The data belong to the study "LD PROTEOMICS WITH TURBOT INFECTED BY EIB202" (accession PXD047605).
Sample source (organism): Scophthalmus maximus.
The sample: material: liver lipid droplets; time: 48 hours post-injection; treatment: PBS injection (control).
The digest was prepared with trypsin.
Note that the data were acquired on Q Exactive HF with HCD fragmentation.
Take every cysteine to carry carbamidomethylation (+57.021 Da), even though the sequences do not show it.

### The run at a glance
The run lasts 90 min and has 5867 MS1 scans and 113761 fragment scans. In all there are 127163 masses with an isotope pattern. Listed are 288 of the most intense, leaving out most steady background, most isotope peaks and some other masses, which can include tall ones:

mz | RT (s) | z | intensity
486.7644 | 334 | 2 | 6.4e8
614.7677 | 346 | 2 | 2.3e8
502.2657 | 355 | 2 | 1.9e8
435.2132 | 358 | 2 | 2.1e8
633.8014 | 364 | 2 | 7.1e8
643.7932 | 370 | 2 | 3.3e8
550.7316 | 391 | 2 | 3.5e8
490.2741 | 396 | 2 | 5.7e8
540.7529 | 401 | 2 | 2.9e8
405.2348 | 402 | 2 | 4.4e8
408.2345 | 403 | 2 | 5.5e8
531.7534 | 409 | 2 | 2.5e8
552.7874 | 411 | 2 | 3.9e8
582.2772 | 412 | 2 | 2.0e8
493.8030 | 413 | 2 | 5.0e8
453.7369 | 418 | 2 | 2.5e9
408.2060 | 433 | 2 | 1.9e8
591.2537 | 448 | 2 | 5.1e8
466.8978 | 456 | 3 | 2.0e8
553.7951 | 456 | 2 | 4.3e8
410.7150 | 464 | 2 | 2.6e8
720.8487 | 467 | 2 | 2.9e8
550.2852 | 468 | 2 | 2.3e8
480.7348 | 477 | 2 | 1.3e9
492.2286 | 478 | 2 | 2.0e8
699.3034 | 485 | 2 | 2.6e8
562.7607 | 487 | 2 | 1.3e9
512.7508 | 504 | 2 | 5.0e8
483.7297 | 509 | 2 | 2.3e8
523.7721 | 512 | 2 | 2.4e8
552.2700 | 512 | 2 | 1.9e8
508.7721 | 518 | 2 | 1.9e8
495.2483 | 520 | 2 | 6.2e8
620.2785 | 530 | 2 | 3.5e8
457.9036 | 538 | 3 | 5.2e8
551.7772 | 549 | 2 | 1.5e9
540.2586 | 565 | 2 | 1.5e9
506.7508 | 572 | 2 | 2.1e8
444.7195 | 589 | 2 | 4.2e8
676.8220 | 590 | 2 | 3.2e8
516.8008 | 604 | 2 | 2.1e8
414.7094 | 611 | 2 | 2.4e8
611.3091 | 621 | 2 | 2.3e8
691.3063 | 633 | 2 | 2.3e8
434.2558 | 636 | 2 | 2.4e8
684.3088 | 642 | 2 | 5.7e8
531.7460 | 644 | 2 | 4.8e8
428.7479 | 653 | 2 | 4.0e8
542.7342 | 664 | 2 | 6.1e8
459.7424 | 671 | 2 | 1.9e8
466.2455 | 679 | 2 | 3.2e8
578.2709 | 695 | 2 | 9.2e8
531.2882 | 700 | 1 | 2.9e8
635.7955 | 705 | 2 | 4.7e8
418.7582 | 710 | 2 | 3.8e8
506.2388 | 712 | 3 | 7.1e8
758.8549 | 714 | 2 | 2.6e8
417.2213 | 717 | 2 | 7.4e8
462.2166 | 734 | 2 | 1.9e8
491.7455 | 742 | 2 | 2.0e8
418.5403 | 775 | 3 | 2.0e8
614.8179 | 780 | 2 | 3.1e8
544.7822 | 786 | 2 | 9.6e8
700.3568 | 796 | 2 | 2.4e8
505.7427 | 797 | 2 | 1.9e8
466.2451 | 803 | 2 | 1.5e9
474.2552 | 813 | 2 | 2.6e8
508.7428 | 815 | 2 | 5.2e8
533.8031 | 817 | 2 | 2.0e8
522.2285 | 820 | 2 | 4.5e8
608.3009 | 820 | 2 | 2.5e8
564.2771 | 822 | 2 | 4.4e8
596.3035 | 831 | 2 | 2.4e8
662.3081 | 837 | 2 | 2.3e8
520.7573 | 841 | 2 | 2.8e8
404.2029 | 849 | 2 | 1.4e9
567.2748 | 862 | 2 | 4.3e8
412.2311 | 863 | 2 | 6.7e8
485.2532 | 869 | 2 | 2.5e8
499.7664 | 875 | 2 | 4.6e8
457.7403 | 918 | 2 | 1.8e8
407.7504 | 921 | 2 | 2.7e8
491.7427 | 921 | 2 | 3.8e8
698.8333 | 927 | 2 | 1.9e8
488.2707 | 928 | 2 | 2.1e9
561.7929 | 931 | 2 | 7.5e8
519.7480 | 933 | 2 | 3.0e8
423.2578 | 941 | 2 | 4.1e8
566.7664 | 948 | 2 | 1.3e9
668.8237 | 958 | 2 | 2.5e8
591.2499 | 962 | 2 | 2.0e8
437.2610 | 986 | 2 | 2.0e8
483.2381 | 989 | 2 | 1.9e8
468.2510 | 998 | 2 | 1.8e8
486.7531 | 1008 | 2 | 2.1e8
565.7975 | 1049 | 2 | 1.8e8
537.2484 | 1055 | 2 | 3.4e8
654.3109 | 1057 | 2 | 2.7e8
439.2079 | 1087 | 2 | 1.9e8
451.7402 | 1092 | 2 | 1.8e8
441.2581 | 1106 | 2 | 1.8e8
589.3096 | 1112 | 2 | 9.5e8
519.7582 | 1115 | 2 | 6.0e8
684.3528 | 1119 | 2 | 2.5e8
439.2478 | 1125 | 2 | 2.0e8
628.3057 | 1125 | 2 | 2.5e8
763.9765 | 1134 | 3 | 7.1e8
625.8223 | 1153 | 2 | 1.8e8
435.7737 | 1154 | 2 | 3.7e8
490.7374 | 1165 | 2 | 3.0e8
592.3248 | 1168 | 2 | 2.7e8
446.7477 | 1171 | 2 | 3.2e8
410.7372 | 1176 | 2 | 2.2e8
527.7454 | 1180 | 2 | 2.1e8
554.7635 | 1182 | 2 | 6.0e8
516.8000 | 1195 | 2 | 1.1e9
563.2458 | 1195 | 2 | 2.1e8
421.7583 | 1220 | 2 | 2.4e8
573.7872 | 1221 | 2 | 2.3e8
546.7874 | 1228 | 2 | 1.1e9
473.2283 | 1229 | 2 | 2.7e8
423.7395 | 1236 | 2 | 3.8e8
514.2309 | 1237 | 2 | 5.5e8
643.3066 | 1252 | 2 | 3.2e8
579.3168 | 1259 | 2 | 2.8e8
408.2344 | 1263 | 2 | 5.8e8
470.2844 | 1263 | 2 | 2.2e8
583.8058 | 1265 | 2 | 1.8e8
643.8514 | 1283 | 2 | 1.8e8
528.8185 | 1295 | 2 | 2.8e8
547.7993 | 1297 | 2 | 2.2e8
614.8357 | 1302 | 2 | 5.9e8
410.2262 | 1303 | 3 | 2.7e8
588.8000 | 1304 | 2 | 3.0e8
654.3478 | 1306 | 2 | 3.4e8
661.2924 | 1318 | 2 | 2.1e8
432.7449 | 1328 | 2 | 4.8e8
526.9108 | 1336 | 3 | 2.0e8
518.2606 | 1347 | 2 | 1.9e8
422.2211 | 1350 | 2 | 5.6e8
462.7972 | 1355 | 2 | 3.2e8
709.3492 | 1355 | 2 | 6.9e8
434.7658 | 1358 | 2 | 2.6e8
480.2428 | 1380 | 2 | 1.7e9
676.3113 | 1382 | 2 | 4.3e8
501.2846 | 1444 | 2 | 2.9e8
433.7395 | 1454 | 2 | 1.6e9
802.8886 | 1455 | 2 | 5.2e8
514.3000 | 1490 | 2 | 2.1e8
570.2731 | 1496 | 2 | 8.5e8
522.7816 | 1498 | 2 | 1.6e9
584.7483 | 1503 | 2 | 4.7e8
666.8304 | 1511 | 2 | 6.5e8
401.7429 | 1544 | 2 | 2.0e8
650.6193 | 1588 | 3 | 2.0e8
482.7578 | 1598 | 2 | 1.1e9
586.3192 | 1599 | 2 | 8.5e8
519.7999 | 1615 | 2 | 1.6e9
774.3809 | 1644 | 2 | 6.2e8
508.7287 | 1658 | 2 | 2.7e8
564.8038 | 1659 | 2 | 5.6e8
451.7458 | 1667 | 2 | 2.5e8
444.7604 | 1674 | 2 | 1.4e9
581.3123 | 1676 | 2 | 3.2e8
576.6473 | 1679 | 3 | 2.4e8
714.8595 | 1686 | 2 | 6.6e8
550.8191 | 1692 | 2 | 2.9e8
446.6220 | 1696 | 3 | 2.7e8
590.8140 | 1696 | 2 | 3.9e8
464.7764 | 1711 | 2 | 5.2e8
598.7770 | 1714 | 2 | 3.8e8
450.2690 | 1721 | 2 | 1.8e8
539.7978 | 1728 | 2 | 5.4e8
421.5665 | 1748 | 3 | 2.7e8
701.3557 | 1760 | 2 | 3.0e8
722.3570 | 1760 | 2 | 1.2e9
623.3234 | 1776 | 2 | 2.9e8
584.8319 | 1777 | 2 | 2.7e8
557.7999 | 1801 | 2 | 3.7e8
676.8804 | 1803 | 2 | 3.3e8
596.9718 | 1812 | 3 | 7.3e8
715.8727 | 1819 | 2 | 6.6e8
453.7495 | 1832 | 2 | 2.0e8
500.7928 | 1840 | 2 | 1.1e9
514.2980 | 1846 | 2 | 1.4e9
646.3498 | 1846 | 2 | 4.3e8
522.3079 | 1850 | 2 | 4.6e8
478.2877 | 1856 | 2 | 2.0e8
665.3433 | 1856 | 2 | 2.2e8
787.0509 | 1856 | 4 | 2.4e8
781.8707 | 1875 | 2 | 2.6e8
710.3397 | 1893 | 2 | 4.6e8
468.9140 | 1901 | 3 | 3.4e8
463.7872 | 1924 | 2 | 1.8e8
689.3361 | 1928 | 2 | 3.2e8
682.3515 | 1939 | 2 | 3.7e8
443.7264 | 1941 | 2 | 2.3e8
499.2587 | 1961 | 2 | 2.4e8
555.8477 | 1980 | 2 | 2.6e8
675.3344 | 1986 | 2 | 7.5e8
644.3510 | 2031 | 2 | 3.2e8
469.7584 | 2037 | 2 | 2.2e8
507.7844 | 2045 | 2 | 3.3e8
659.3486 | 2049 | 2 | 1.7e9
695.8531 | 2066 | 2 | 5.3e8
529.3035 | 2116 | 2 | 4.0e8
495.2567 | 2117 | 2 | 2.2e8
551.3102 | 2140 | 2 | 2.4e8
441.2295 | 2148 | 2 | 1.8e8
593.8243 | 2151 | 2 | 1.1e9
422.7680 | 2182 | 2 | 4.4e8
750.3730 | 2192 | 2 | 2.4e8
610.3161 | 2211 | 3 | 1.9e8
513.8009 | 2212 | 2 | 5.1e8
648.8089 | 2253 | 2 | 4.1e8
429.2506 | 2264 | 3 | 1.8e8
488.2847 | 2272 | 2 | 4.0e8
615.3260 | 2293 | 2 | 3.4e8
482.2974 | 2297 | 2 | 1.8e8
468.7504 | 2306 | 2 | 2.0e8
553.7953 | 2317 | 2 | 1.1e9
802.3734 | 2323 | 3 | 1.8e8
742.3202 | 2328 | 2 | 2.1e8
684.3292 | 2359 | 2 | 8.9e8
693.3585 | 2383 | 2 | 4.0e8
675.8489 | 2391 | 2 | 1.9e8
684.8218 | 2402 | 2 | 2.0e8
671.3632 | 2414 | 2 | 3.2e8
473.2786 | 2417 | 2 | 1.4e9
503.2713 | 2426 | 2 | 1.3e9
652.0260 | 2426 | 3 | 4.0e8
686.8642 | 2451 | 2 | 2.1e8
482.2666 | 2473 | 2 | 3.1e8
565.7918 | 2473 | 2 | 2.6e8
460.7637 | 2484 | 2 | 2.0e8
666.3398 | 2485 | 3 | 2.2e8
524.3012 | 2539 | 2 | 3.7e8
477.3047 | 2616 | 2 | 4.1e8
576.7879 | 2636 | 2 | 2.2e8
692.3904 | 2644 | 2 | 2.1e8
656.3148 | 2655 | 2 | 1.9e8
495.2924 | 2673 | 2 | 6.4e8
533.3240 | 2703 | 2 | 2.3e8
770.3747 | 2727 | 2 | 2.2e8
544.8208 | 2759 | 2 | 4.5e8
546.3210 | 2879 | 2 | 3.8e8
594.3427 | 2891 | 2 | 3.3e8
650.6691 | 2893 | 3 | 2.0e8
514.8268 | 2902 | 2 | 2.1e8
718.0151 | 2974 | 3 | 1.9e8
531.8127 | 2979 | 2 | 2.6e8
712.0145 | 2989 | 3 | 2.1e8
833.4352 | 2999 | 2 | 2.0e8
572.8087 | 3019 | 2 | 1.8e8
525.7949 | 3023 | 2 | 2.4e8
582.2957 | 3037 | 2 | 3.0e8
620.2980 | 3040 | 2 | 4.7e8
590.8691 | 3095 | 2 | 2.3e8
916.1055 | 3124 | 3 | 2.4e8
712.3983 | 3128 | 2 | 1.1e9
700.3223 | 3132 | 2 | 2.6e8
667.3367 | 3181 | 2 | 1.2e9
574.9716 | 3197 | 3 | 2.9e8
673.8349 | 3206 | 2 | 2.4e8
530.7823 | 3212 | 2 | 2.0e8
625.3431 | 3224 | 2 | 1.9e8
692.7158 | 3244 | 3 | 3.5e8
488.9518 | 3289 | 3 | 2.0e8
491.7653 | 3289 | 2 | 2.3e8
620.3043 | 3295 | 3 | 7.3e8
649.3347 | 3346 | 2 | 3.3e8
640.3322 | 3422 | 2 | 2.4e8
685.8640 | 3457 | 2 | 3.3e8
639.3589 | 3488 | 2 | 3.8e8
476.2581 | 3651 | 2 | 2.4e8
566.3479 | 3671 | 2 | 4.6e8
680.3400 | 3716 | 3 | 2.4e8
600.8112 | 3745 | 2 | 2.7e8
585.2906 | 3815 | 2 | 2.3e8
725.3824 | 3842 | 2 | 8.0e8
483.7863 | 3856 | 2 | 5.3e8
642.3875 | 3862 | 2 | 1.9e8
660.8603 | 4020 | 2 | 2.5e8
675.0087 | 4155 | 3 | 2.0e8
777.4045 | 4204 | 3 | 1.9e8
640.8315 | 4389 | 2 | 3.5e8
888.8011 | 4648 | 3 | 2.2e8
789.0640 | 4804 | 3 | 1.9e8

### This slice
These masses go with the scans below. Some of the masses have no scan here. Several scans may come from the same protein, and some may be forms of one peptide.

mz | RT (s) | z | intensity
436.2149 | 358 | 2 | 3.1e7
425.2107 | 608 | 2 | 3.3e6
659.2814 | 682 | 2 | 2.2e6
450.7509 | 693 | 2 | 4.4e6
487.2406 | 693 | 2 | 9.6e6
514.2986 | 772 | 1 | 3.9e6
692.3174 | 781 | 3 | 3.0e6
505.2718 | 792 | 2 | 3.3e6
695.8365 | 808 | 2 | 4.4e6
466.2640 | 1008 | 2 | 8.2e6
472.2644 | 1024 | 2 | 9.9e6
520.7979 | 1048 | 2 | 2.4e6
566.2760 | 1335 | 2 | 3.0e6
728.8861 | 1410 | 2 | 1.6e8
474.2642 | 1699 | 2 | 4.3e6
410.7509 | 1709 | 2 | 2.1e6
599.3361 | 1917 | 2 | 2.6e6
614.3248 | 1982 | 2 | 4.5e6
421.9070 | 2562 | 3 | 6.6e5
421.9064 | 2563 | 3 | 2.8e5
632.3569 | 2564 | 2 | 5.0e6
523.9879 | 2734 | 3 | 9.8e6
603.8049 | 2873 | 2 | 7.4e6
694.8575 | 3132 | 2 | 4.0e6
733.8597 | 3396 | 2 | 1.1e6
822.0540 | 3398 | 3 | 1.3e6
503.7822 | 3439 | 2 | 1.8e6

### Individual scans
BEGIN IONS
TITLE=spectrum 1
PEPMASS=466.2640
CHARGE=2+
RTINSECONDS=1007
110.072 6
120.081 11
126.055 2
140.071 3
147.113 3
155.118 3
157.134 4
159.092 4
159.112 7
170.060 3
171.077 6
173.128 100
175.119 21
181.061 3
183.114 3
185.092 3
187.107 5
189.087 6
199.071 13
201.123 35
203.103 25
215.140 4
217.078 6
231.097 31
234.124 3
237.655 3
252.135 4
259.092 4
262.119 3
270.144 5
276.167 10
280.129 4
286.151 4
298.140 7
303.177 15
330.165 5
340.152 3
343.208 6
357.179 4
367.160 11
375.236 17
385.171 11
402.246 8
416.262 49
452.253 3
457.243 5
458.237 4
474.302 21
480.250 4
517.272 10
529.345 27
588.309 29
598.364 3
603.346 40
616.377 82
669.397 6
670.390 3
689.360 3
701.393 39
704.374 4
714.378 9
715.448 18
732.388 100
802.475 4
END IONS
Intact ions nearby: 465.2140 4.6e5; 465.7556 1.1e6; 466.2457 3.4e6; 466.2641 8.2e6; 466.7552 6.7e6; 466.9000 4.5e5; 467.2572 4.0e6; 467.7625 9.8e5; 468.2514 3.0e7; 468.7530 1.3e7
Proposed sequence: ESVSIIQR
Certainty: 0.99
Fragment assignments: y(5) at 616.377 | y(3) at 416.262 | y(4) at 529.345 | y(1) at 175.119 | y(6) at 715.448 | y(2) at 303.177 | b(2)-H2O at 199.071 | b(4)-H2O at 385.171 | b(3)-H2O at 298.140 | a(2) at 189.087 | b(2) at 217.078 | y(7) at 802.475 | y(2)-NH3 at 286.151 | y(5)-H2O at 598.364
Likely interfering peptide: SLEEVVTR (2+, m/z 466.76): b(2) at 201.123 | y(2) at 276.167 | b(3) at 330.165 | y(3) at 375.236 | y(4) at 474.302 | y(5) at 603.346 | y(6) at 732.388

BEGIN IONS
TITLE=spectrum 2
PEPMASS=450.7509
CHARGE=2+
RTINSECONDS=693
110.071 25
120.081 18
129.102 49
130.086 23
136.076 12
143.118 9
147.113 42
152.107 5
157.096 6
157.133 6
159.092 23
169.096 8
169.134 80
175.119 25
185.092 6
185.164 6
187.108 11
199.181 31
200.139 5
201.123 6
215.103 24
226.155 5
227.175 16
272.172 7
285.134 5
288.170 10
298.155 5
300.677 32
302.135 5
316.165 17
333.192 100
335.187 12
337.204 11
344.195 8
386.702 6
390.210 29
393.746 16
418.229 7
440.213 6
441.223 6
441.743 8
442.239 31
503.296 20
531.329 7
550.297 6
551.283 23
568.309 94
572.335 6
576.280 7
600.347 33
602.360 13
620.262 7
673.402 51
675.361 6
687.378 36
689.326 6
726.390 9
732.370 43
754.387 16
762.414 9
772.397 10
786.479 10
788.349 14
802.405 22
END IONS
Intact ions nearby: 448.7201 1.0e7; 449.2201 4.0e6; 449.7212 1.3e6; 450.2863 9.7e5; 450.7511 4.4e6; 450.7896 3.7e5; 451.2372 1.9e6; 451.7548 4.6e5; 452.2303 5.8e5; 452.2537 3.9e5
Proposed sequence: KPVTCAPK
Certainty: 0.35
Fragment assignments: y(1)-H2O at 129.102 | y(1) at 147.113 | precursor-NH3 2+ at 442.239 | y(1)-NH3 at 130.086 | b(7) at 754.387 | y(7) at 772.397 | a(7) at 726.390 | precursor-H2O 2+ at 441.743 | y(5) at 576.280 | y(6) at 675.361 | y(7) 2+ at 386.702 | b(2) at 226.155

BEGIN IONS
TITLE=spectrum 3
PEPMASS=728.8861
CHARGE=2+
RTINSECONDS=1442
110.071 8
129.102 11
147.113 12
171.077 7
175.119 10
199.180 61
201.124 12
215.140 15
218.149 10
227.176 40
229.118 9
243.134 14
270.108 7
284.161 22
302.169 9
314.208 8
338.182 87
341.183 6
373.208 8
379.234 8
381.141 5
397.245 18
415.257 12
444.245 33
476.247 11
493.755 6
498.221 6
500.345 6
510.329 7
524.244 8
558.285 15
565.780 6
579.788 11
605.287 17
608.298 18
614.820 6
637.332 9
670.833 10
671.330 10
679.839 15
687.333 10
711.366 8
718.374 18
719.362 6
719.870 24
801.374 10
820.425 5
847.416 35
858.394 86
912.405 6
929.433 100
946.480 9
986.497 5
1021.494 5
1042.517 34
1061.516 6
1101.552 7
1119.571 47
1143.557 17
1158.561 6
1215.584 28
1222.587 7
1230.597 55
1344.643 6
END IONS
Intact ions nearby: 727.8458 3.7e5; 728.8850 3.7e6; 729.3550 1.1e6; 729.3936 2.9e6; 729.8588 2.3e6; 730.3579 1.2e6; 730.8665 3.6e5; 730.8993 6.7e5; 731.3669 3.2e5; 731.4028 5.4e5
Proposed sequence: unknown

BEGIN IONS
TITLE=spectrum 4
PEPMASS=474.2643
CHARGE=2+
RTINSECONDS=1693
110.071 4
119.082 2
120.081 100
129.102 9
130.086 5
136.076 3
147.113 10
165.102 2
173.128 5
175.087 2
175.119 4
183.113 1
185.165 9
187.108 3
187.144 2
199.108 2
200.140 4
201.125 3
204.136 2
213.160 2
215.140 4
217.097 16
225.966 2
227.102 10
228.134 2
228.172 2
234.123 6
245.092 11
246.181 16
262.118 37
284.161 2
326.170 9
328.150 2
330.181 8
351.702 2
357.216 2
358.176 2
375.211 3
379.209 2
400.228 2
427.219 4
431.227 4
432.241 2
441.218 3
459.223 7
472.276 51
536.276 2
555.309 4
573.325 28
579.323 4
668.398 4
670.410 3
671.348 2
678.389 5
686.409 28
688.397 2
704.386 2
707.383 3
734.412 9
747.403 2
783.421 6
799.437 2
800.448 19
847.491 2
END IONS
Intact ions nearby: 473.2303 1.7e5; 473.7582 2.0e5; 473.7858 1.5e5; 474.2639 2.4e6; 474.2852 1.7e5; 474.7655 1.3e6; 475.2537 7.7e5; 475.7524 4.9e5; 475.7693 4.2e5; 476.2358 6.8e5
Proposed sequence: FNITPEVK
Certainty: 0.99
Fragment assignments: immonium F at 120.081 | y(4) at 472.276 | b(2) at 262.118 | y(5) at 573.325 | y(6) at 686.409 | y(7) at 800.448 | y(2) at 246.181 | b(2)-NH3 at 245.092 | y(1) at 147.113 | PE internal at 227.102 | PEV internal at 326.170 | y(1)-H2O at 129.102 | b(4)-NH3 at 459.223 | a(2) at 234.123 | y(7)-NH3 at 783.421 | y(1)-NH3 at 130.086 | y(5)-H2O at 555.309 | IT internal at 215.140 | TPEV internal at 427.219 | NI-CO internal at 200.140 | y(6)-H2O at 668.398 | TPE internal at 328.150 | y(3)-H2O at 357.216 | NI internal at 228.134 | TP internal at 199.108 | y(2)-H2O at 228.172 | IT-CO internal at 187.144 | b(3)-NH3 at 358.176

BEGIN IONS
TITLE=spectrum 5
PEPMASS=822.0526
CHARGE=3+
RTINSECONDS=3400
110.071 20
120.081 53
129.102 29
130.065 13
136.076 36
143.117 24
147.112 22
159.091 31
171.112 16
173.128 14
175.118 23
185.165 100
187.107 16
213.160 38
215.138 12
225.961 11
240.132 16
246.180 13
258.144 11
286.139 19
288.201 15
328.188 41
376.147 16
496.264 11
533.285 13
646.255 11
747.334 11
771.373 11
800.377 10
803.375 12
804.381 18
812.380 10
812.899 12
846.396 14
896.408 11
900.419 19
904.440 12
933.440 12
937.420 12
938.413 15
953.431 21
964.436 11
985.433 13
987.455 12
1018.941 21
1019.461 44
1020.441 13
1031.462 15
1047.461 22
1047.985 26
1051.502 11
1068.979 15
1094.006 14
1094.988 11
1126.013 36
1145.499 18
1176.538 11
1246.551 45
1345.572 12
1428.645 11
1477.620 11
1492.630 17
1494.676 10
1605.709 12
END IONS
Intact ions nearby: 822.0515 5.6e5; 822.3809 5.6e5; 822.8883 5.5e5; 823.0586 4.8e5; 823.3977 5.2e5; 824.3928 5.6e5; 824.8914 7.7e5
Proposed sequence: IVDVMNDAIFDEDHDEM(ox)VIVK with an M+1 precursor
Certainty: 0.90
Fragment assignments: a(2) at 185.165 | immonium F at 120.081 | b(3) at 328.188 | b(2) at 213.160 | y(19) 2+ at 1126.013 | y(1)-H2O at 129.102 | y(1) at 147.112 | y(16) 2+ at 953.431 | y(17) 2+ at 1018.941 | immonium H at 110.071 | y(2) at 246.180 | y(11) at 1345.572 | y(13) 2+ at 803.375 | y(15) 2+ at 896.408 | y(13)-CH4SO 2+ at 771.373

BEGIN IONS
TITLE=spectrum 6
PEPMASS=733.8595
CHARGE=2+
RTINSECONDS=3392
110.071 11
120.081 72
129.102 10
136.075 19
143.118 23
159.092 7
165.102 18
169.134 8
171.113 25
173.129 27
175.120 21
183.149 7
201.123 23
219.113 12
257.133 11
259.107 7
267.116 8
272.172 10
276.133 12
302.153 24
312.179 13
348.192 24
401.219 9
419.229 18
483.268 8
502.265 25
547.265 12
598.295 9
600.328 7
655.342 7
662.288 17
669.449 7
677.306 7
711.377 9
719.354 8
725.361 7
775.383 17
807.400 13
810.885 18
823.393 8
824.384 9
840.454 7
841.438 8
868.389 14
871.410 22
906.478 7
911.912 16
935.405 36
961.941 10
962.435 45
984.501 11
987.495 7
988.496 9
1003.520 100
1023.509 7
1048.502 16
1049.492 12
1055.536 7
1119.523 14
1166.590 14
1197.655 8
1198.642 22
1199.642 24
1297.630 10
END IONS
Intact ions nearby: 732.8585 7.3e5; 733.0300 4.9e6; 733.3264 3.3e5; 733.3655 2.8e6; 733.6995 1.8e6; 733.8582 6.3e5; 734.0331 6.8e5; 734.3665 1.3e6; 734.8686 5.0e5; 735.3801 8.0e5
Proposed sequence: SIFALCLDGAM(ox)PR
Certainty: 0.99
Fragment assignments: immonium F at 120.081 | y(8) at 935.405 | a(2) at 173.129 | b(3) at 348.192 | b(2) at 201.123 | y(8)-CH4SO at 871.410 | y(1) at 175.120 | b(4) at 419.229 | y(6) at 662.288 | y(7) at 775.383 | b(10) at 1048.502 | y(10) at 1119.523 | y(5) at 547.265 | y(2) at 272.172 | y(7)-CH4SO at 711.377 | b(4)-H2O at 401.219 | y(6)-CH4SO at 598.295 | y(5)-CH4SO at 483.268 | precursor-NH3 2+ at 725.361 | y(10)-CH4SO at 1055.536

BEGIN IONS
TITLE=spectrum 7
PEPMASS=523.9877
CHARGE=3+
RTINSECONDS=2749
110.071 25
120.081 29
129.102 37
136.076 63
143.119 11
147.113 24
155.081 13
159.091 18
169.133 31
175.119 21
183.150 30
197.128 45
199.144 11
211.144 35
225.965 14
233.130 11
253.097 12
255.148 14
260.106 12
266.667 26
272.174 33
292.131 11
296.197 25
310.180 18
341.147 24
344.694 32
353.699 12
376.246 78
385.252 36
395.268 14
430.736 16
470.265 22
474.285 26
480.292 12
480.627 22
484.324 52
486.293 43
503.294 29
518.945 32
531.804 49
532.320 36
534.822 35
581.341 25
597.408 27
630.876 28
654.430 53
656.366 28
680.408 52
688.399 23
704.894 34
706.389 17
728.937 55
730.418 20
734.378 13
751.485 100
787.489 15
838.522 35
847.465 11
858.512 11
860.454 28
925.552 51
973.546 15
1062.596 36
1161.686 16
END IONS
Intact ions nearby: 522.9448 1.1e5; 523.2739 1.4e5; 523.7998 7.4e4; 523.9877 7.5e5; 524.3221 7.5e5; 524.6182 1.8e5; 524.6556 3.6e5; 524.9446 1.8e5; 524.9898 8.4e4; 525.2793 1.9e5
Proposed sequence: LPVVVHSSPGLVLPR
Certainty: 0.99
Fragment assignments: y(7) at 751.485 | y(7) 2+ at 376.246 | y(14) 2+ at 728.937 | y(6) at 654.430 | y(13) 2+ at 680.408 | y(4) at 484.324 | y(9) at 925.552 | y(10) 2+ at 531.804 | PV internal at 197.128 | y(14) 3+ at 486.293 | y(3) at 385.252 | y(10) at 1062.596 | y(8) at 838.522 | b(11)-H2O 2+ at 534.822 | b(2) at 211.144 | y(2) at 272.174 | PV-CO internal at 169.133 | a(2) at 183.150 | y(12) 2+ at 630.876 | y(5) at 597.408 | y(11) 2+ at 581.341 | immonium H at 110.071 | PVV internal at 296.197 | y(1) at 175.119 | y(11) at 1161.686 | b(10) at 973.546 | y(2)-NH3 at 255.148 | PVVV internal at 395.268 | PG internal at 155.081 | VV internal at 199.144

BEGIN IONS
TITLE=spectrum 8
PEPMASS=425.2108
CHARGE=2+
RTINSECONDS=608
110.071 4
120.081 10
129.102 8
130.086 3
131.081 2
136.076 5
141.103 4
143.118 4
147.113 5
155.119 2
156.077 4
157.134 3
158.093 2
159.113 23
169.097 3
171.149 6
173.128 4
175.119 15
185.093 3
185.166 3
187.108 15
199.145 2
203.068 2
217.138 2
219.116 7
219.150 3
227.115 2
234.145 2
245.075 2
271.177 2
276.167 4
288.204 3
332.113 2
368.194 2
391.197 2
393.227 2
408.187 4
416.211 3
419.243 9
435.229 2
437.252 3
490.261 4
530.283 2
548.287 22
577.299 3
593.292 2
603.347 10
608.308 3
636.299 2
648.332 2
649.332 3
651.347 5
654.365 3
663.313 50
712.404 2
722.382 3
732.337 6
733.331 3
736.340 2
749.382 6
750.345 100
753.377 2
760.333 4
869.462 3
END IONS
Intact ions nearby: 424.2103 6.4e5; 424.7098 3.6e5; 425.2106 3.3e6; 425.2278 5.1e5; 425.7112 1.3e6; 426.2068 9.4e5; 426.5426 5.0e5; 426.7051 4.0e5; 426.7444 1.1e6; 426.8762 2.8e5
Proposed sequence: VSDEMIR
Certainty: 0.99
Fragment assignments: y(6) at 750.345 | y(5) at 663.313 | a(2) at 159.113 | y(4) at 548.287 | y(1) at 175.119 | b(2) at 187.108 | y(3) at 419.243 | y(6)-H2O at 732.337 | y(2) at 288.204 | b(2)-H2O at 169.097 | SD internal at 203.068 | DE internal at 245.075 | y(2)-NH3 at 271.177 | y(1)-NH3 at 158.093

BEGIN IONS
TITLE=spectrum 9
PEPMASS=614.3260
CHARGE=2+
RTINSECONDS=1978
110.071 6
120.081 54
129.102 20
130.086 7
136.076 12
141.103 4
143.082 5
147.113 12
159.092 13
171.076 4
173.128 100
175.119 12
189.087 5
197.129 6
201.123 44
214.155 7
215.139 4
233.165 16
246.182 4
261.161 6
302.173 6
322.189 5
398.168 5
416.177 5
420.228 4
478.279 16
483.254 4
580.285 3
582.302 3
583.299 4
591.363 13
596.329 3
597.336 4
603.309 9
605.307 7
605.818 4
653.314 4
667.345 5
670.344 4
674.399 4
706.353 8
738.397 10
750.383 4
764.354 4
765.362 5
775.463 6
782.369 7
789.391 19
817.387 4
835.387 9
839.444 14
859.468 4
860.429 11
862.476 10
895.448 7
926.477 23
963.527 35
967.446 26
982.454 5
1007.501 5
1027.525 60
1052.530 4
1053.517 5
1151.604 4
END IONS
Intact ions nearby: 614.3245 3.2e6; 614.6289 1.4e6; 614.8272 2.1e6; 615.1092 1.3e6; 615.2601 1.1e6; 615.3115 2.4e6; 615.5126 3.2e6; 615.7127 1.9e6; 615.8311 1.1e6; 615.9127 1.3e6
Proposed sequence: TVTSTM(ox)LGVFR
Certainty: 0.99
Fragment assignments: a(2) at 173.128 | y(9) at 1027.525 | immonium F at 120.081 | b(2) at 201.123 | y(9)-CH4SO at 963.527 | y(8) at 926.477 | b(8)-H2O at 789.391 | y(4) at 478.279 | y(7) at 839.444 | y(5) at 591.363 | y(1) at 175.119 | y(8)-CH4SO at 862.476 | y(6) at 738.397 | b(3) at 302.173 | TS internal at 189.087 | y(2) at 322.189 | precursor-NH3 2+ at 605.818 | y(7) 2+ at 420.228 | TS-H2O internal at 171.076 | y(6)-CH4SO at 674.399

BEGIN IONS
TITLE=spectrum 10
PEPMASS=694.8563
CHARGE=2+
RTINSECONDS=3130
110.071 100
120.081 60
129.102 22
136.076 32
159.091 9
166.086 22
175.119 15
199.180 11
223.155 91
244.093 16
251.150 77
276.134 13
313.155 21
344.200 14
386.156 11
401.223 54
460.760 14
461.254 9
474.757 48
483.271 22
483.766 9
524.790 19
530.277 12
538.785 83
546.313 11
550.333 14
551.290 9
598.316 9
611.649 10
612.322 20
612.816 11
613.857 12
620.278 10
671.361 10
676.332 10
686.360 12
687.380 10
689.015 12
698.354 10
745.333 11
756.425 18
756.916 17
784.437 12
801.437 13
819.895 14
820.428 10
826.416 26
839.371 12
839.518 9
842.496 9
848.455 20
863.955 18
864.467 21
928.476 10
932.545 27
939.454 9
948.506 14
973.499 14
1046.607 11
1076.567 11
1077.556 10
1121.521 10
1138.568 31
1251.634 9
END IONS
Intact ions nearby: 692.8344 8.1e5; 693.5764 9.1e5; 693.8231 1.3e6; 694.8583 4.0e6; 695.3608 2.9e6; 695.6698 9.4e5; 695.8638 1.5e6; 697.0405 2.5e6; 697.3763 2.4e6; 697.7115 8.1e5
Proposed sequence: HITVVHNFQFF
Certainty: 0.99
Fragment assignments: immonium H at 110.071 | a(2) at 223.155 | b(9) 2+ at 538.785 | b(2) at 251.150 | immonium F at 120.081 | b(7) 2+ at 401.223 | b(8) 2+ at 474.757 | y(9) at 1138.568 | y(1) at 166.086 | y(2) at 313.155 | b(10) 2+ at 612.322 | b(8) at 948.506 | b(6) 2+ at 344.200 | b(5) at 550.333 | b(7) at 801.437 | FQ internal at 276.134 | b(9)-NH3 2+ at 530.277 | b(9) at 1076.567

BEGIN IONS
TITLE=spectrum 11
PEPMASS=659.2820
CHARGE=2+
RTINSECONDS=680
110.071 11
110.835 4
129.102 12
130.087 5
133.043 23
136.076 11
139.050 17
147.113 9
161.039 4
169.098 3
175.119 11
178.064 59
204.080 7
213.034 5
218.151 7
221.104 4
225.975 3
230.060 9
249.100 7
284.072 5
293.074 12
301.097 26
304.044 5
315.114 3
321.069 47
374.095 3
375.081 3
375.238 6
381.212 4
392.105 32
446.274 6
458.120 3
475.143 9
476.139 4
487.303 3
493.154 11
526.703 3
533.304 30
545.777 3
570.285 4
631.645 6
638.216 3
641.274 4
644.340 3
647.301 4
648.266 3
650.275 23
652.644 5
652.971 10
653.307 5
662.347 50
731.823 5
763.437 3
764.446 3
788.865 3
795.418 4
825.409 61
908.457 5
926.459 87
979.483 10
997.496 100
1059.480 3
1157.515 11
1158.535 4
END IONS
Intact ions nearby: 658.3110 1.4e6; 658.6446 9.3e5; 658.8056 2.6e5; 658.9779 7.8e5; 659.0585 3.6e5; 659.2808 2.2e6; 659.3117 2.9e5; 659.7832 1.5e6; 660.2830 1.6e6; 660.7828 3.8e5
Proposed sequence: CCATYESASLR
Certainty: 0.99
Fragment assignments: y(9) at 997.496 | y(8) at 926.459 | y(7) at 825.409 | y(6) at 662.347 | b(2) at 321.069 | b(3) at 392.105 | y(5) at 533.304 | a(1) at 133.043 | precursor-H2O 2+ at 650.275 | a(2) at 293.074 | immonium Y at 136.076 | y(1) at 175.119 | b(4) at 493.154 | y(9)-H2O at 979.483 | b(4)-H2O at 475.143 | y(3) at 375.238 | y(4) at 446.274 | y(6)-H2O at 644.340 | b(3)-H2O at 374.095

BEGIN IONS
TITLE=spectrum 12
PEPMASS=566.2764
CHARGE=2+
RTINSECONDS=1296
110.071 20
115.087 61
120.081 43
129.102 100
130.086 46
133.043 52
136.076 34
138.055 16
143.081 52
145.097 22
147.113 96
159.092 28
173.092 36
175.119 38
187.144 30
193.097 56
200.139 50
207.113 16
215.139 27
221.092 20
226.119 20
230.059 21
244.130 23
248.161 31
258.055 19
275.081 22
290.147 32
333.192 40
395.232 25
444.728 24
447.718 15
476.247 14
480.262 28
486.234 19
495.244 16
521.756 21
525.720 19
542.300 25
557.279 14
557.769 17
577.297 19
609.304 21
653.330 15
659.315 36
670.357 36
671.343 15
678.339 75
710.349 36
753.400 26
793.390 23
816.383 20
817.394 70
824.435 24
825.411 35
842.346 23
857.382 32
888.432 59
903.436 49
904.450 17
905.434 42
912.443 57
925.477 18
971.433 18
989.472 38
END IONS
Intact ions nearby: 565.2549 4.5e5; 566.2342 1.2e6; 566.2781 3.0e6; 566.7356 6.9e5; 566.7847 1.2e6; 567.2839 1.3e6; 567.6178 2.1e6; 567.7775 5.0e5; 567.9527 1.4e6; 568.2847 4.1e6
Proposed sequence: AATAM(ox)QFFTK
Certainty: 0.99
Fragment assignments: y(1)-H2O at 129.102 | y(1) at 147.113 | y(6) at 817.394 | a(2) at 115.087 | y(7) at 888.432 | b(2) at 143.081 | y(1)-NH3 at 130.086 | immonium F at 120.081 | y(8) at 989.472 | y(5) at 670.357 | y(2) at 248.161 | y(6)-CH4SO at 753.400 | y(3) at 395.232 | y(4) at 542.300 | y(7)-CH4SO at 824.435 | b(3) at 244.130 | y(9)-H2O 2+ at 521.756 | b(3)-H2O at 226.119 | y(8)-H2O 2+ at 486.234 | y(8)-CH4SO at 925.477 | precursor-NH3 2+ at 557.769 | y(8) 2+ at 495.244 | y(5)-NH3 at 653.330 | precursor-H2O 2+ at 557.279

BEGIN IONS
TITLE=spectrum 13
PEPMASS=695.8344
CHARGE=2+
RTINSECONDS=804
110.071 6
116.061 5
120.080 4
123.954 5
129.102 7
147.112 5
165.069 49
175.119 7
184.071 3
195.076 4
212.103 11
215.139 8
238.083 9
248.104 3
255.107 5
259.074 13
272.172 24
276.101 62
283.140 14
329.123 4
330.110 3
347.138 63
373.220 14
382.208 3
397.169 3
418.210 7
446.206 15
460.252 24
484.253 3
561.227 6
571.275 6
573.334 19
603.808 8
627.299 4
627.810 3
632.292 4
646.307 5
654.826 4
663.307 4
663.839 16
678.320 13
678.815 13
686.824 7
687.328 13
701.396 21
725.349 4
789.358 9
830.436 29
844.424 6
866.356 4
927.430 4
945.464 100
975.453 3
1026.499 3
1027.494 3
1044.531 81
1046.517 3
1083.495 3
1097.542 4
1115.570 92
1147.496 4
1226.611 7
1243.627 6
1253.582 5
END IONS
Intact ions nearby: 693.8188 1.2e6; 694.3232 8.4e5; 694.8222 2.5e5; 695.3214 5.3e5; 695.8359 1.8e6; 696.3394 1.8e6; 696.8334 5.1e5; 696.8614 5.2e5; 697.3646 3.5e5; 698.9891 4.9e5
Proposed sequence: M(ox)QAVDEQLSTPR
Certainty: 0.99
Fragment assignments: y(8) at 945.464 | y(10) at 1115.570 | y(9) at 1044.531 | b(3) at 347.138 | b(2) at 276.101 | y(7) at 830.436 | y(2) at 272.172 | y(4) at 460.252 | y(6) at 701.396 | y(5) at 573.334 | precursor-CH4SO 2+ at 663.839 | b(4) at 446.206 | y(3) at 373.220 | b(3)-CH4SO at 283.140 | precursor-NH3 2+ at 687.328 | b(2)-NH3 at 259.074 | b(2)-CH4SO at 212.103 | a(4) at 418.210 | y(11)-NH3 at 1226.611 | y(1) at 175.119 | precursor-H2O 2+ at 686.824 | y(11) at 1243.627 | a(2) at 248.104 | b(3)-NH3 at 330.110 | b(4)-CH4SO at 382.208

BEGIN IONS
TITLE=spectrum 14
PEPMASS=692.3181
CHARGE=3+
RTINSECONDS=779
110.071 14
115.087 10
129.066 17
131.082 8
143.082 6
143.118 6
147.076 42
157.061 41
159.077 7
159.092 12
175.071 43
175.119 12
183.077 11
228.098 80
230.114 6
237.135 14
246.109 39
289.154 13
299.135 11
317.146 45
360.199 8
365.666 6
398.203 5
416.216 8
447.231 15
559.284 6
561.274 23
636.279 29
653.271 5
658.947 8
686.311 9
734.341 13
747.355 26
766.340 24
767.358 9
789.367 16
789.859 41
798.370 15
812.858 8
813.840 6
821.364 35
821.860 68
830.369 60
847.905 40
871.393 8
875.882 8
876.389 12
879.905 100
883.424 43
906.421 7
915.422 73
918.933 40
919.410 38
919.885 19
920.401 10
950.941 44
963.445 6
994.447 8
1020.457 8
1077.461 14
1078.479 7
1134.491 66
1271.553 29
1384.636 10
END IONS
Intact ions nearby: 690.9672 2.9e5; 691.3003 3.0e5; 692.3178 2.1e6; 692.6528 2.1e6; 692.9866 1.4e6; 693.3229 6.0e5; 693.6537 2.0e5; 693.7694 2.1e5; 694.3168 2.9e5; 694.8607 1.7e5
Proposed sequence: SSAAVQM(ox)LHGGGSEWNSANR
Certainty: 0.99
Fragment assignments: y(16) 2+ at 879.905 | b(3)-H2O at 228.098 | y(17) 2+ at 915.422 | y(15)-NH3 2+ at 821.860 | y(11) at 1134.491 | y(15) 2+ at 830.369 | b(4) at 317.146 | y(18) 2+ at 950.941 | y(17)-CH4SO 2+ at 883.424 | b(2) at 175.071 | a(2) at 147.076 | b(2)-H2O at 157.061 | y(16)-CH4SO 2+ at 847.905 | b(3) at 246.109 | y(15)-H2O 2+ at 821.364 | y(12) 2+ at 636.279 | y(12) at 1271.553 | y(6) at 747.355 | y(14) 2+ at 766.340 | y(5) at 561.274 | y(15)-CH4SO 2+ at 798.370 | y(4) at 447.231 | immonium H at 110.071 | y(14)-CH4SO 2+ at 734.341 | immonium W at 159.092 | y(1) at 175.119 | y(7) at 876.389 | b(4)-H2O at 299.135 | y(13) at 1384.636 | AA-CO internal at 115.087 | precursor-H2O 3+ at 686.311 | y(9) at 1020.457 | b(5) at 416.216 | y(19) 2+ at 994.447 | y(16)-NH3 2+ at 871.393 | SA-CO internal at 131.082 | y(3) at 360.199 | y(17)-H2O 2+ at 906.421 | SA internal at 159.077 | SAA internal at 230.114 | AA internal at 143.082 | y(6)-NH3 2+ at 365.666 | b(5)-H2O at 398.203

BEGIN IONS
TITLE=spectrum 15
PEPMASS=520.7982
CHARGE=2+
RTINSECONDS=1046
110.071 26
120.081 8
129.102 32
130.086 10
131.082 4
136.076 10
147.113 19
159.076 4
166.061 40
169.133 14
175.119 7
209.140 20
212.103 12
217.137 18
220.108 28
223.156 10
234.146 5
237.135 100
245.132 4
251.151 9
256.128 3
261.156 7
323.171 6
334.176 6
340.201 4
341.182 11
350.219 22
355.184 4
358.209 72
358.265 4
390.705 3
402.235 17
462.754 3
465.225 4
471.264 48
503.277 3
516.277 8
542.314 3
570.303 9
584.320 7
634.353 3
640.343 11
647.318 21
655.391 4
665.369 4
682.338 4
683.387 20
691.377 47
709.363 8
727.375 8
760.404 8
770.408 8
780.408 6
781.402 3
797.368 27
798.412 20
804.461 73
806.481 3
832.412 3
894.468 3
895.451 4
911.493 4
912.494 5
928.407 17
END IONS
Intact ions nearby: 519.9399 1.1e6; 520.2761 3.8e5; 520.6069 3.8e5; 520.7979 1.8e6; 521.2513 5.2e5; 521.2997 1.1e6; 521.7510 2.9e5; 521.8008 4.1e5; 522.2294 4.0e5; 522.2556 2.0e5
Proposed sequence: VHIGYLPNK
Certainty: 0.95
Fragment assignments: b(2) at 237.135 | y(7) at 804.461 | y(3) at 358.209 | y(8) 2+ at 471.264 | y(6) at 691.377 | y(1)-H2O at 129.102 | immonium H at 110.071 | b(3) at 350.219 | a(2) at 209.140 | b(6) at 683.387 | y(1) at 147.113 | PN internal at 212.103 | y(3)-NH3 at 341.182 | immonium Y at 136.076 | y(1)-NH3 at 130.086 | HI-CO internal at 223.156 | b(5) at 570.303 | HI internal at 251.151 | y(2) at 261.156 | IGY internal at 334.176 | y(3)-H2O at 340.201 | a(6) at 655.391 | y(5) at 634.353 | y(8)-NH3 2+ at 462.754

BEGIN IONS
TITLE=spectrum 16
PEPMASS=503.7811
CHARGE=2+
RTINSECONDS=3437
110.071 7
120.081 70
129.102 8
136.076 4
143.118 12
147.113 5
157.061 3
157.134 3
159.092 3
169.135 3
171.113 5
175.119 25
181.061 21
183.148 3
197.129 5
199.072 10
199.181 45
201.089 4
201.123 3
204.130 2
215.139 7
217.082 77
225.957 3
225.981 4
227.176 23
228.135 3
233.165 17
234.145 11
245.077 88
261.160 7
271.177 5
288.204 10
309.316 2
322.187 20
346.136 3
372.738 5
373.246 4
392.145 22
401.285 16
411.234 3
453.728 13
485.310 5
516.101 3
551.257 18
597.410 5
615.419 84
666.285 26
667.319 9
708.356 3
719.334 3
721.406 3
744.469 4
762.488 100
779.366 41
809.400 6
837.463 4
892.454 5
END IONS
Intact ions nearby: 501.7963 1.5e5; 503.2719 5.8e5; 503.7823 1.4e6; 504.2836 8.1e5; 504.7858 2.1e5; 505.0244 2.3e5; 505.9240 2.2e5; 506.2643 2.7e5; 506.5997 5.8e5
Proposed sequence: DEFLTLIR
Certainty: 0.99
Fragment assignments: y(6) at 762.488 | b(2) at 245.077 | y(5) at 615.419 | a(2) at 217.082 | immonium F at 120.081 | LI-CO internal at 199.181 | y(1) at 175.119 | LI internal at 227.176 | b(3) at 392.145 | FL-CO internal at 233.165 | y(3) at 401.285 | y(2) at 288.204 | FL internal at 261.160 | LT internal at 215.139 | LT-H2O internal at 197.129 | y(2)-NH3 at 271.177 | y(5)-H2O at 597.410 | y(4)-NH3 at 485.310 | y(6)-H2O 2+ at 372.738

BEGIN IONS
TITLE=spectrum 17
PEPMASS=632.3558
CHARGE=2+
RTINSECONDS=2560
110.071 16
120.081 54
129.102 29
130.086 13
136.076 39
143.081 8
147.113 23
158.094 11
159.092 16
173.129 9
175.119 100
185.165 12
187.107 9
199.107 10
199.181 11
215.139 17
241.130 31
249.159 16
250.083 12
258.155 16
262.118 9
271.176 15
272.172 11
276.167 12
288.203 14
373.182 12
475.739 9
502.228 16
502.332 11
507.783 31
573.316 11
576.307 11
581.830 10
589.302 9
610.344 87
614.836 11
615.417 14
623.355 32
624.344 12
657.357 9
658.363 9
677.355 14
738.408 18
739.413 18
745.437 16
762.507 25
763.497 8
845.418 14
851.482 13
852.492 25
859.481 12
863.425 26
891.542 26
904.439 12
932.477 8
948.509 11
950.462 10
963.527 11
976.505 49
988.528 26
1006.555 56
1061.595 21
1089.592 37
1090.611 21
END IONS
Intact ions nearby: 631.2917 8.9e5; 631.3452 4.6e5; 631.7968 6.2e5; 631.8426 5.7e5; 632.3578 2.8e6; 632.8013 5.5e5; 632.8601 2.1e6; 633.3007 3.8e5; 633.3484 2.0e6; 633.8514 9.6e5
Against scan 16, the neutral mass is about 257.15 Da heavier. The peaks in common include scan 16's y(1), y(2) and y(5). Moved by the same mass: scan 16's b(2) to 502.228 (b(4) here).
Proposed sequence: TRDEFLTLIR
Certainty: 0.99
Fragment assignments: y(1) at 175.119 | y(8) at 1006.555 | immonium F at 120.081 | b(8) at 976.505 | b(9) at 1089.592 | precursor-H2O 2+ at 623.355 | b(2)-NH3 at 241.130 | b(7) at 863.425 | a(9) at 1061.595 | LT internal at 215.139 | b(2) at 258.155 | b(4) at 502.228 | y(2)-NH3 at 271.176 | b(7)-H2O at 845.418 | y(2) at 288.203 | y(5) at 615.417 | b(3) at 373.182 | y(1)-NH3 at 158.094 | a(8) at 948.509 | y(4) at 502.332 | y(9)-NH3 2+ at 573.316 | y(9) 2+ at 581.830

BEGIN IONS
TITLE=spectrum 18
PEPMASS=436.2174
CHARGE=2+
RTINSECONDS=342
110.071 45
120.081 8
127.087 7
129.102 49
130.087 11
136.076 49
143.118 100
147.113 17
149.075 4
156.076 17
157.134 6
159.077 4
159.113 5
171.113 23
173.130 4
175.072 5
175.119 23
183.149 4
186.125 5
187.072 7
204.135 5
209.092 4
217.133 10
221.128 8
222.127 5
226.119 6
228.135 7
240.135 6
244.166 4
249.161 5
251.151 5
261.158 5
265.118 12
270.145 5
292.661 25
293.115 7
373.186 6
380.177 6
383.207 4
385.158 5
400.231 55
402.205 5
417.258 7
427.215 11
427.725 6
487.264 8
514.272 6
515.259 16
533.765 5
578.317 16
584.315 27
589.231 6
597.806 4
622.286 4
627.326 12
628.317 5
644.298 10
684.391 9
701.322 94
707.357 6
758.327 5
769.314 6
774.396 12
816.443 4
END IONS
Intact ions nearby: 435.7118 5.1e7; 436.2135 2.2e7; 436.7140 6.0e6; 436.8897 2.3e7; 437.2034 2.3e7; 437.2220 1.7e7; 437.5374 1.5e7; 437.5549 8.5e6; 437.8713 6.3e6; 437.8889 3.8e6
Proposed sequence: GLGEDPQR
Certainty: 0.99
Fragment assignments: a(2) at 143.118 | y(6) at 701.322 | y(3) at 400.231 | b(2) at 171.113 | y(1) at 175.119 | y(4) at 515.259 | precursor-H2O 2+ at 427.215 | y(5) at 644.298 | b(3) at 228.135 | y(3)-NH3 at 383.207

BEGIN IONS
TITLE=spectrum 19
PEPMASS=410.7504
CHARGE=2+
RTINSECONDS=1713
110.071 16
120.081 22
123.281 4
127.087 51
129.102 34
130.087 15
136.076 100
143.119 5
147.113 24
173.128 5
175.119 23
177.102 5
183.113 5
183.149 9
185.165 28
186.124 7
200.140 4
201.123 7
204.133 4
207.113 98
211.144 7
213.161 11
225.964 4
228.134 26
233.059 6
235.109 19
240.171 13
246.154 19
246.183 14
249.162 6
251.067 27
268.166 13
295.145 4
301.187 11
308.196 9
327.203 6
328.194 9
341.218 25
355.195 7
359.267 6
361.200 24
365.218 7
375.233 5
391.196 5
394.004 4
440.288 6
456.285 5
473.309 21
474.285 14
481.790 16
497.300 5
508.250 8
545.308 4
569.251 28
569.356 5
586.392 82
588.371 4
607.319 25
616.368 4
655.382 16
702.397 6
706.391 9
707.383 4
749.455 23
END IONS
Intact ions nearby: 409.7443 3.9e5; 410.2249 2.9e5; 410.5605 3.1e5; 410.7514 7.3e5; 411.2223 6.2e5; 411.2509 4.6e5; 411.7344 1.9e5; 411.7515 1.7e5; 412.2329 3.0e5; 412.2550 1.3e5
Proposed sequence: AYLNLVK
Certainty: 0.95
Fragment assignments: immonium Y at 136.076 | a(2) at 207.113 | y(5) at 586.392 | y(1)-H2O at 129.102 | LNL internal at 341.218 | y(1) at 147.113 | y(6) at 749.455 | y(4) at 473.309 | b(2) at 235.109 | y(1)-NH3 at 130.087 | y(2) at 246.183 | LNLV internal at 440.288 | NLV internal at 327.203 | y(3) at 359.267 | YLN internal at 391.196 | y(6) 2+ at 375.233 | y(4)-NH3 at 456.285

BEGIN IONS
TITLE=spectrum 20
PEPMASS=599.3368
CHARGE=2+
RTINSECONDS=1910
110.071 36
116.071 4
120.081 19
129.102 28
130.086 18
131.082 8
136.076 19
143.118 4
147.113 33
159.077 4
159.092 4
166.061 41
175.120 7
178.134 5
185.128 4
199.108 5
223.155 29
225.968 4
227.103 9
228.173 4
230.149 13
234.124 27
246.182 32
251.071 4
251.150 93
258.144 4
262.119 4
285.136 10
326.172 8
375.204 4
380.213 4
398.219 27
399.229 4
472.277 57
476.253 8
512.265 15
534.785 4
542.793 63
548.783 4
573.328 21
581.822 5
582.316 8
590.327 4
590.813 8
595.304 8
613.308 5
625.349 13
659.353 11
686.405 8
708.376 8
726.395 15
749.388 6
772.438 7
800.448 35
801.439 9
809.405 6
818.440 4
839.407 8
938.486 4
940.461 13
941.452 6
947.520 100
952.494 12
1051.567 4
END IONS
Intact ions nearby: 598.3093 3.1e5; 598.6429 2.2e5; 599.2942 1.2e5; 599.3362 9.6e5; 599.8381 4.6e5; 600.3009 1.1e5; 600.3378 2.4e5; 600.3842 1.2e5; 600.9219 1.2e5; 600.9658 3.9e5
Against scan 4, the neutral mass is about 250.15 Da heavier. The peaks in common include scan 4's y(1), y(2), y(4), y(5), y(6) and y(7). Moved by the same mass: scan 4's b(2) to 512.265 (b(4) here).
Proposed sequence: LHFNITPEVK
Certainty: 0.99
Fragment assignments: y(8) at 947.520 | b(2) at 251.150 | y(9) 2+ at 542.793 | y(4) at 472.277 | immonium H at 110.071 | y(7) at 800.448 | y(1) at 147.113 | y(2) at 246.182 | a(2) at 223.155 | y(1)-H2O at 129.102 | FN-CO internal at 234.124 | b(3) at 398.219 | y(5) at 573.328 | immonium F at 120.081 | y(1)-NH3 at 130.086 | b(4) at 512.265 | b(6) at 726.395 | b(5) at 625.349 | b(8) at 952.494 | HF internal at 285.136 | PE internal at 227.103 | PEV internal at 326.172 | b(6)-H2O at 708.376 | FNIT internal at 476.253 | y(6) at 686.405 | TP internal at 199.108 | precursor-H2O 2+ at 590.327 | b(9) at 1051.567 | b(3)-H2O at 380.213 | y(2)-H2O at 228.173 | FNI internal at 375.204 | FN internal at 262.119

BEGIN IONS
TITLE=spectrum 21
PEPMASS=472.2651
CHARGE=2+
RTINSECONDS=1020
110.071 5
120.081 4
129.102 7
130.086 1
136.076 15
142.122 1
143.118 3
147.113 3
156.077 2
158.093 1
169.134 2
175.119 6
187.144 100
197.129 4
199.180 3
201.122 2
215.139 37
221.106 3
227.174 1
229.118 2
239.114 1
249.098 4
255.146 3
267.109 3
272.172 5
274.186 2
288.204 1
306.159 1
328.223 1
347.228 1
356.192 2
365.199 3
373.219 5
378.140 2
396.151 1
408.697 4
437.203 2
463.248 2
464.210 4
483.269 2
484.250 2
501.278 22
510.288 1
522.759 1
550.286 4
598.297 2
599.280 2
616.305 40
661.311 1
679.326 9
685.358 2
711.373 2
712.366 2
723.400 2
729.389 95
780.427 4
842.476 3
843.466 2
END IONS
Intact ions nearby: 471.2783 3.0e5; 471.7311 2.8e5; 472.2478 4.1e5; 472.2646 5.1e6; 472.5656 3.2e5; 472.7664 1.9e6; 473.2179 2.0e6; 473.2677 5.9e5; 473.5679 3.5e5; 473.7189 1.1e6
Proposed sequence: TLLDQTPR
Certainty: 0.99
Fragment assignments: a(2) at 187.144 | y(6) at 729.389 | y(5) at 616.305 | b(2) at 215.139 | y(4) at 501.278 | y(1) at 175.119 | y(3) at 373.219 | y(2) at 272.172 | b(2)-H2O at 197.129 | y(2)-NH3 at 255.146 | y(6) 2+ at 365.199 | LL-CO internal at 199.180 | y(7) at 842.476 | LD internal at 229.118 | y(4)-NH3 at 484.250 | y(5)-NH3 at 599.280 | y(6)-NH3 at 712.366 | y(3)-NH3 at 356.192 | y(6)-H2O at 711.373 | y(5)-H2O at 598.297 | LD-CO internal at 201.122 | y(4)-H2O at 483.269 | LL internal at 227.174 | b(3) at 328.223 | y(1)-NH3 at 158.093

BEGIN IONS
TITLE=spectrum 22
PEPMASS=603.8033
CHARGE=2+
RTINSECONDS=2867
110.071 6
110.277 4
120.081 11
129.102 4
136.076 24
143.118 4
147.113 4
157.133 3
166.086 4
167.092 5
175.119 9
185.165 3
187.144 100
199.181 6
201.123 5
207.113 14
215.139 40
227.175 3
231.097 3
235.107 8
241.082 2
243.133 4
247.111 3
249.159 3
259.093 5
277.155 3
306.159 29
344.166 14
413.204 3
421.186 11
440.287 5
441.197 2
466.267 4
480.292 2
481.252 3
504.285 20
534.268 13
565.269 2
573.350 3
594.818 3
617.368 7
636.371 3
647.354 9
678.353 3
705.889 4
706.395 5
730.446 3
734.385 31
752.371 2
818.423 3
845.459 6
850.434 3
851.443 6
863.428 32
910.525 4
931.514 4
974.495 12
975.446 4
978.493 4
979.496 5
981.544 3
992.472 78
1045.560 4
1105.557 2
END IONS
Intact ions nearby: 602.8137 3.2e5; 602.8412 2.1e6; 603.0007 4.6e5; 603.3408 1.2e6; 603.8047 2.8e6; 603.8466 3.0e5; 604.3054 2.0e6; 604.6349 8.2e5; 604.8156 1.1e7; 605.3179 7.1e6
Proposed sequence: TLEESLLDMR
Certainty: 0.99
Fragment assignments: a(2) at 187.144 | y(8) at 992.472 | b(2) at 215.139 | y(7) at 863.428 | y(6) at 734.385 | y(2) at 306.159 | y(4) at 534.268 | y(3) at 421.186 | y(5) at 647.354 | y(1) at 175.119 | LL-CO internal at 199.181 | SL internal at 201.123 | EE internal at 259.093 | LE internal at 243.133 | y(8)-NH3 at 975.446 | EE-CO internal at 231.097 | LL internal at 227.175 | y(9) at 1105.557 | EE-H2O internal at 241.082

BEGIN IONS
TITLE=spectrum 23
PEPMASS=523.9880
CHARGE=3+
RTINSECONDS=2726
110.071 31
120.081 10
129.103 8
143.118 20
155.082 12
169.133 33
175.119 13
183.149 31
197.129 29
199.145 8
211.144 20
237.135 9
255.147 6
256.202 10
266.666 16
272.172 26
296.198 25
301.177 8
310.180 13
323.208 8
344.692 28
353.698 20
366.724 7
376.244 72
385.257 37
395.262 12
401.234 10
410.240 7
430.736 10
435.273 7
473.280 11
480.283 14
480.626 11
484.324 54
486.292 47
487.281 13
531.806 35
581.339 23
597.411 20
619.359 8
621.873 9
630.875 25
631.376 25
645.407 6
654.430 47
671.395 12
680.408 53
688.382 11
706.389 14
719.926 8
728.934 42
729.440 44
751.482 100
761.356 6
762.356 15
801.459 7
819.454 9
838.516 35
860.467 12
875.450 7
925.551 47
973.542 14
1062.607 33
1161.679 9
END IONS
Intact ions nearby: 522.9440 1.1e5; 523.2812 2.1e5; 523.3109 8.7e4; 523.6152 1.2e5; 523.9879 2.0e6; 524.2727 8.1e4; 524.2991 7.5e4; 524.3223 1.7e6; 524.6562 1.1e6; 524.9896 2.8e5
Same precursor as scan 7 and at about the same time. Recurring here: scan 7's y(10), y(10) 2+, y(11), y(11) 2+, y(12) 2+, y(13) 2+, y(14) 2+ and y(14) 3+.
Proposed sequence: LPVVVHSSPGLVLPR
Certainty: 0.99
Fragment assignments: y(7) at 751.482 | y(7) 2+ at 376.244 | y(4) at 484.324 | y(13) 2+ at 680.408 | y(9) at 925.551 | y(6) at 654.430 | y(14) 3+ at 486.292 | y(14) 2+ isotope at 729.440 | y(14) 2+ at 728.934 | y(3) at 385.257 | y(10) 2+ at 531.806 | y(8) at 838.516 | PV-CO internal at 169.133 | y(10) at 1062.607 | immonium H at 110.071 | a(2) at 183.149 | PV internal at 197.129 | y(2) at 272.172 | y(12) 2+ isotope at 631.376 | PVV internal at 296.198 | y(12) 2+ at 630.875 | y(11) 2+ at 581.339 | b(2) at 211.144 | y(5) at 597.411 | b(10) at 973.542 | y(1) at 175.119 | b(10) 2+ at 487.281 | PVVV internal at 395.262 | PG internal at 155.082 | b(8)-H2O 2+ at 401.234 | VH internal at 237.135 | y(11) at 1161.679 | y(12)-H2O 2+ at 621.873 | b(6) 2+ at 323.208 | PVVVHS internal at 619.359 | y(14)-H2O 2+ at 719.926 | VV internal at 199.145 | VVVH internal at 435.273 | b(8)-H2O at 801.459 | b(8) 2+ at 410.240 | b(7) 2+ at 366.724 | y(2)-NH3 at 255.147 | b(6) at 645.407

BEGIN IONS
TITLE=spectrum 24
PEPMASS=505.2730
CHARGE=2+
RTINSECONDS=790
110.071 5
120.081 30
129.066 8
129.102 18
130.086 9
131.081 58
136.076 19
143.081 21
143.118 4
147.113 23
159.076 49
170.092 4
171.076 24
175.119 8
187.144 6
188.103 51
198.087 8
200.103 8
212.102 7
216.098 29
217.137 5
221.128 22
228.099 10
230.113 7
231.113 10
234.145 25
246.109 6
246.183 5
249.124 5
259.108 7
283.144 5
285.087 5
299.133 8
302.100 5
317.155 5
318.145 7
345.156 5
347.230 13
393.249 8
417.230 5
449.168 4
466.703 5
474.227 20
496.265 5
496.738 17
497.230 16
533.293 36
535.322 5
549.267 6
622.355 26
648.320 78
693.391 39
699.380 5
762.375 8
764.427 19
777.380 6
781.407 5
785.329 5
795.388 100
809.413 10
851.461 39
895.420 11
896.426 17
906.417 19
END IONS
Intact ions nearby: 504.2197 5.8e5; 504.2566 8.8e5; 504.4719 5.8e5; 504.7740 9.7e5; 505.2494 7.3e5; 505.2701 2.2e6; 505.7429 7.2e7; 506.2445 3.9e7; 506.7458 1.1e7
Proposed sequence: SASAASAAFVK
Certainty: 0.90
Fragment assignments: a(2) at 131.081 | b(2) at 159.076 | y(7) at 693.391 | y(9) at 851.461 | immonium F at 120.081 | y(6) at 622.355 | y(1) at 147.113 | y(8) at 764.427 | y(1)-H2O at 129.102 | b(3)-H2O at 228.099 | y(1)-NH3 at 130.086 | y(3) at 393.249 | b(4)-H2O at 299.133 | ASA-H2O internal at 212.102 | ASA internal at 230.113 | b(3) at 246.109 | y(5) at 535.322 | y(9)-H2O 2+ at 417.230 | y(2) at 246.183 | precursor-H2O 2+ at 496.265
Likely interfering peptide: NTFDGELSK (2+, m/z 505.74): b(2) at 216.098 | y(2) at 234.145 | y(3) at 347.230 | y(5) at 533.293 | y(6) at 648.320 | y(7) at 795.388

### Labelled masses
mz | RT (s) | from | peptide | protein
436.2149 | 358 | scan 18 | GLGEDPQR | gch1
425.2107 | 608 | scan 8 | VSDEMIR | CRAT
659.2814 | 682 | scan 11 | CCATYESASLR | CRAT
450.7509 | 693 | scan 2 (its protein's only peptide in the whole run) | KPVTCAPK (only a guess) | Putative bromodomain and WD repeat-containing protein 3 (A0A2U9B8X7), if the peptide is right (rests on one peptide)
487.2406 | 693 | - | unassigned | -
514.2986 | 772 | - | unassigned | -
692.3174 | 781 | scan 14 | SSAAVQM(ox)LHGGGSEWNSANR | CRAT
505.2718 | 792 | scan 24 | SASAASAAFVK | CRAT
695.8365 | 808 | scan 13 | M(ox)QAVDEQLSTPR | CRAT
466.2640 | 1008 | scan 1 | ESVSIIQR | CRAT
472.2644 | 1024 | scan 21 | TLLDQTPR | CRAT
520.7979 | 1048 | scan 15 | VHIGYLPNK | gch1
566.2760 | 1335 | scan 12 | AATAM(ox)QFFTK | gch1
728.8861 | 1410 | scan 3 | unassigned | -
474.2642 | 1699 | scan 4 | FNITPEVK | CRAT
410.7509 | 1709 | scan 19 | AYLNLVK | CRAT
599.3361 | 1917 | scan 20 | LHFNITPEVK | CRAT
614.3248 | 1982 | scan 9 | TVTSTM(ox)LGVFR | gch1
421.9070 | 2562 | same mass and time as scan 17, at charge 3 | TRDEFLTLIR | gch1
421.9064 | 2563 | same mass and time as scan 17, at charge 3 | TRDEFLTLIR | gch1
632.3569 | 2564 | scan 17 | TRDEFLTLIR | gch1
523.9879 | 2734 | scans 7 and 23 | LPVVVHSSPGLVLPR | CRAT
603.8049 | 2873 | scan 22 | TLEESLLDMR | CRAT
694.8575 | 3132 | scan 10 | HITVVHNFQFF | CRAT
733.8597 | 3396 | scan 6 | SIFALCLDGAM(ox)PR | CRAT
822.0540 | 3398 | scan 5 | IVDVMNDAIFDEDHDEM(ox)VIVK with an M+1 precursor | gch1
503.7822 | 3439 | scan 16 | DEFLTLIR | gch1

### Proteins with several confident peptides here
- Scans 1, 4, 6, 7, 8, 10, 11, 13, 14, 19, 20, 21, 22, 23 and 24: 14 peptides of Carnitine O-acetyltransferase (CRAT, A0A8D3AIN2). These scans cover residues 123-137, 213-223, 278-284, 290-337, 398-407, 465-475, 487-497, 542-553 and 623-640 of its 643 residues.
- Scans 5, 9, 12, 15, 16, 17 and 18: 7 peptides of GTP cyclohydrolase 1 (gch1, A0A8D3CAH6). These scans cover residues 95-102, 112-121, 127-147, 166-174, 239-249 and 254-263 of its 264 residues.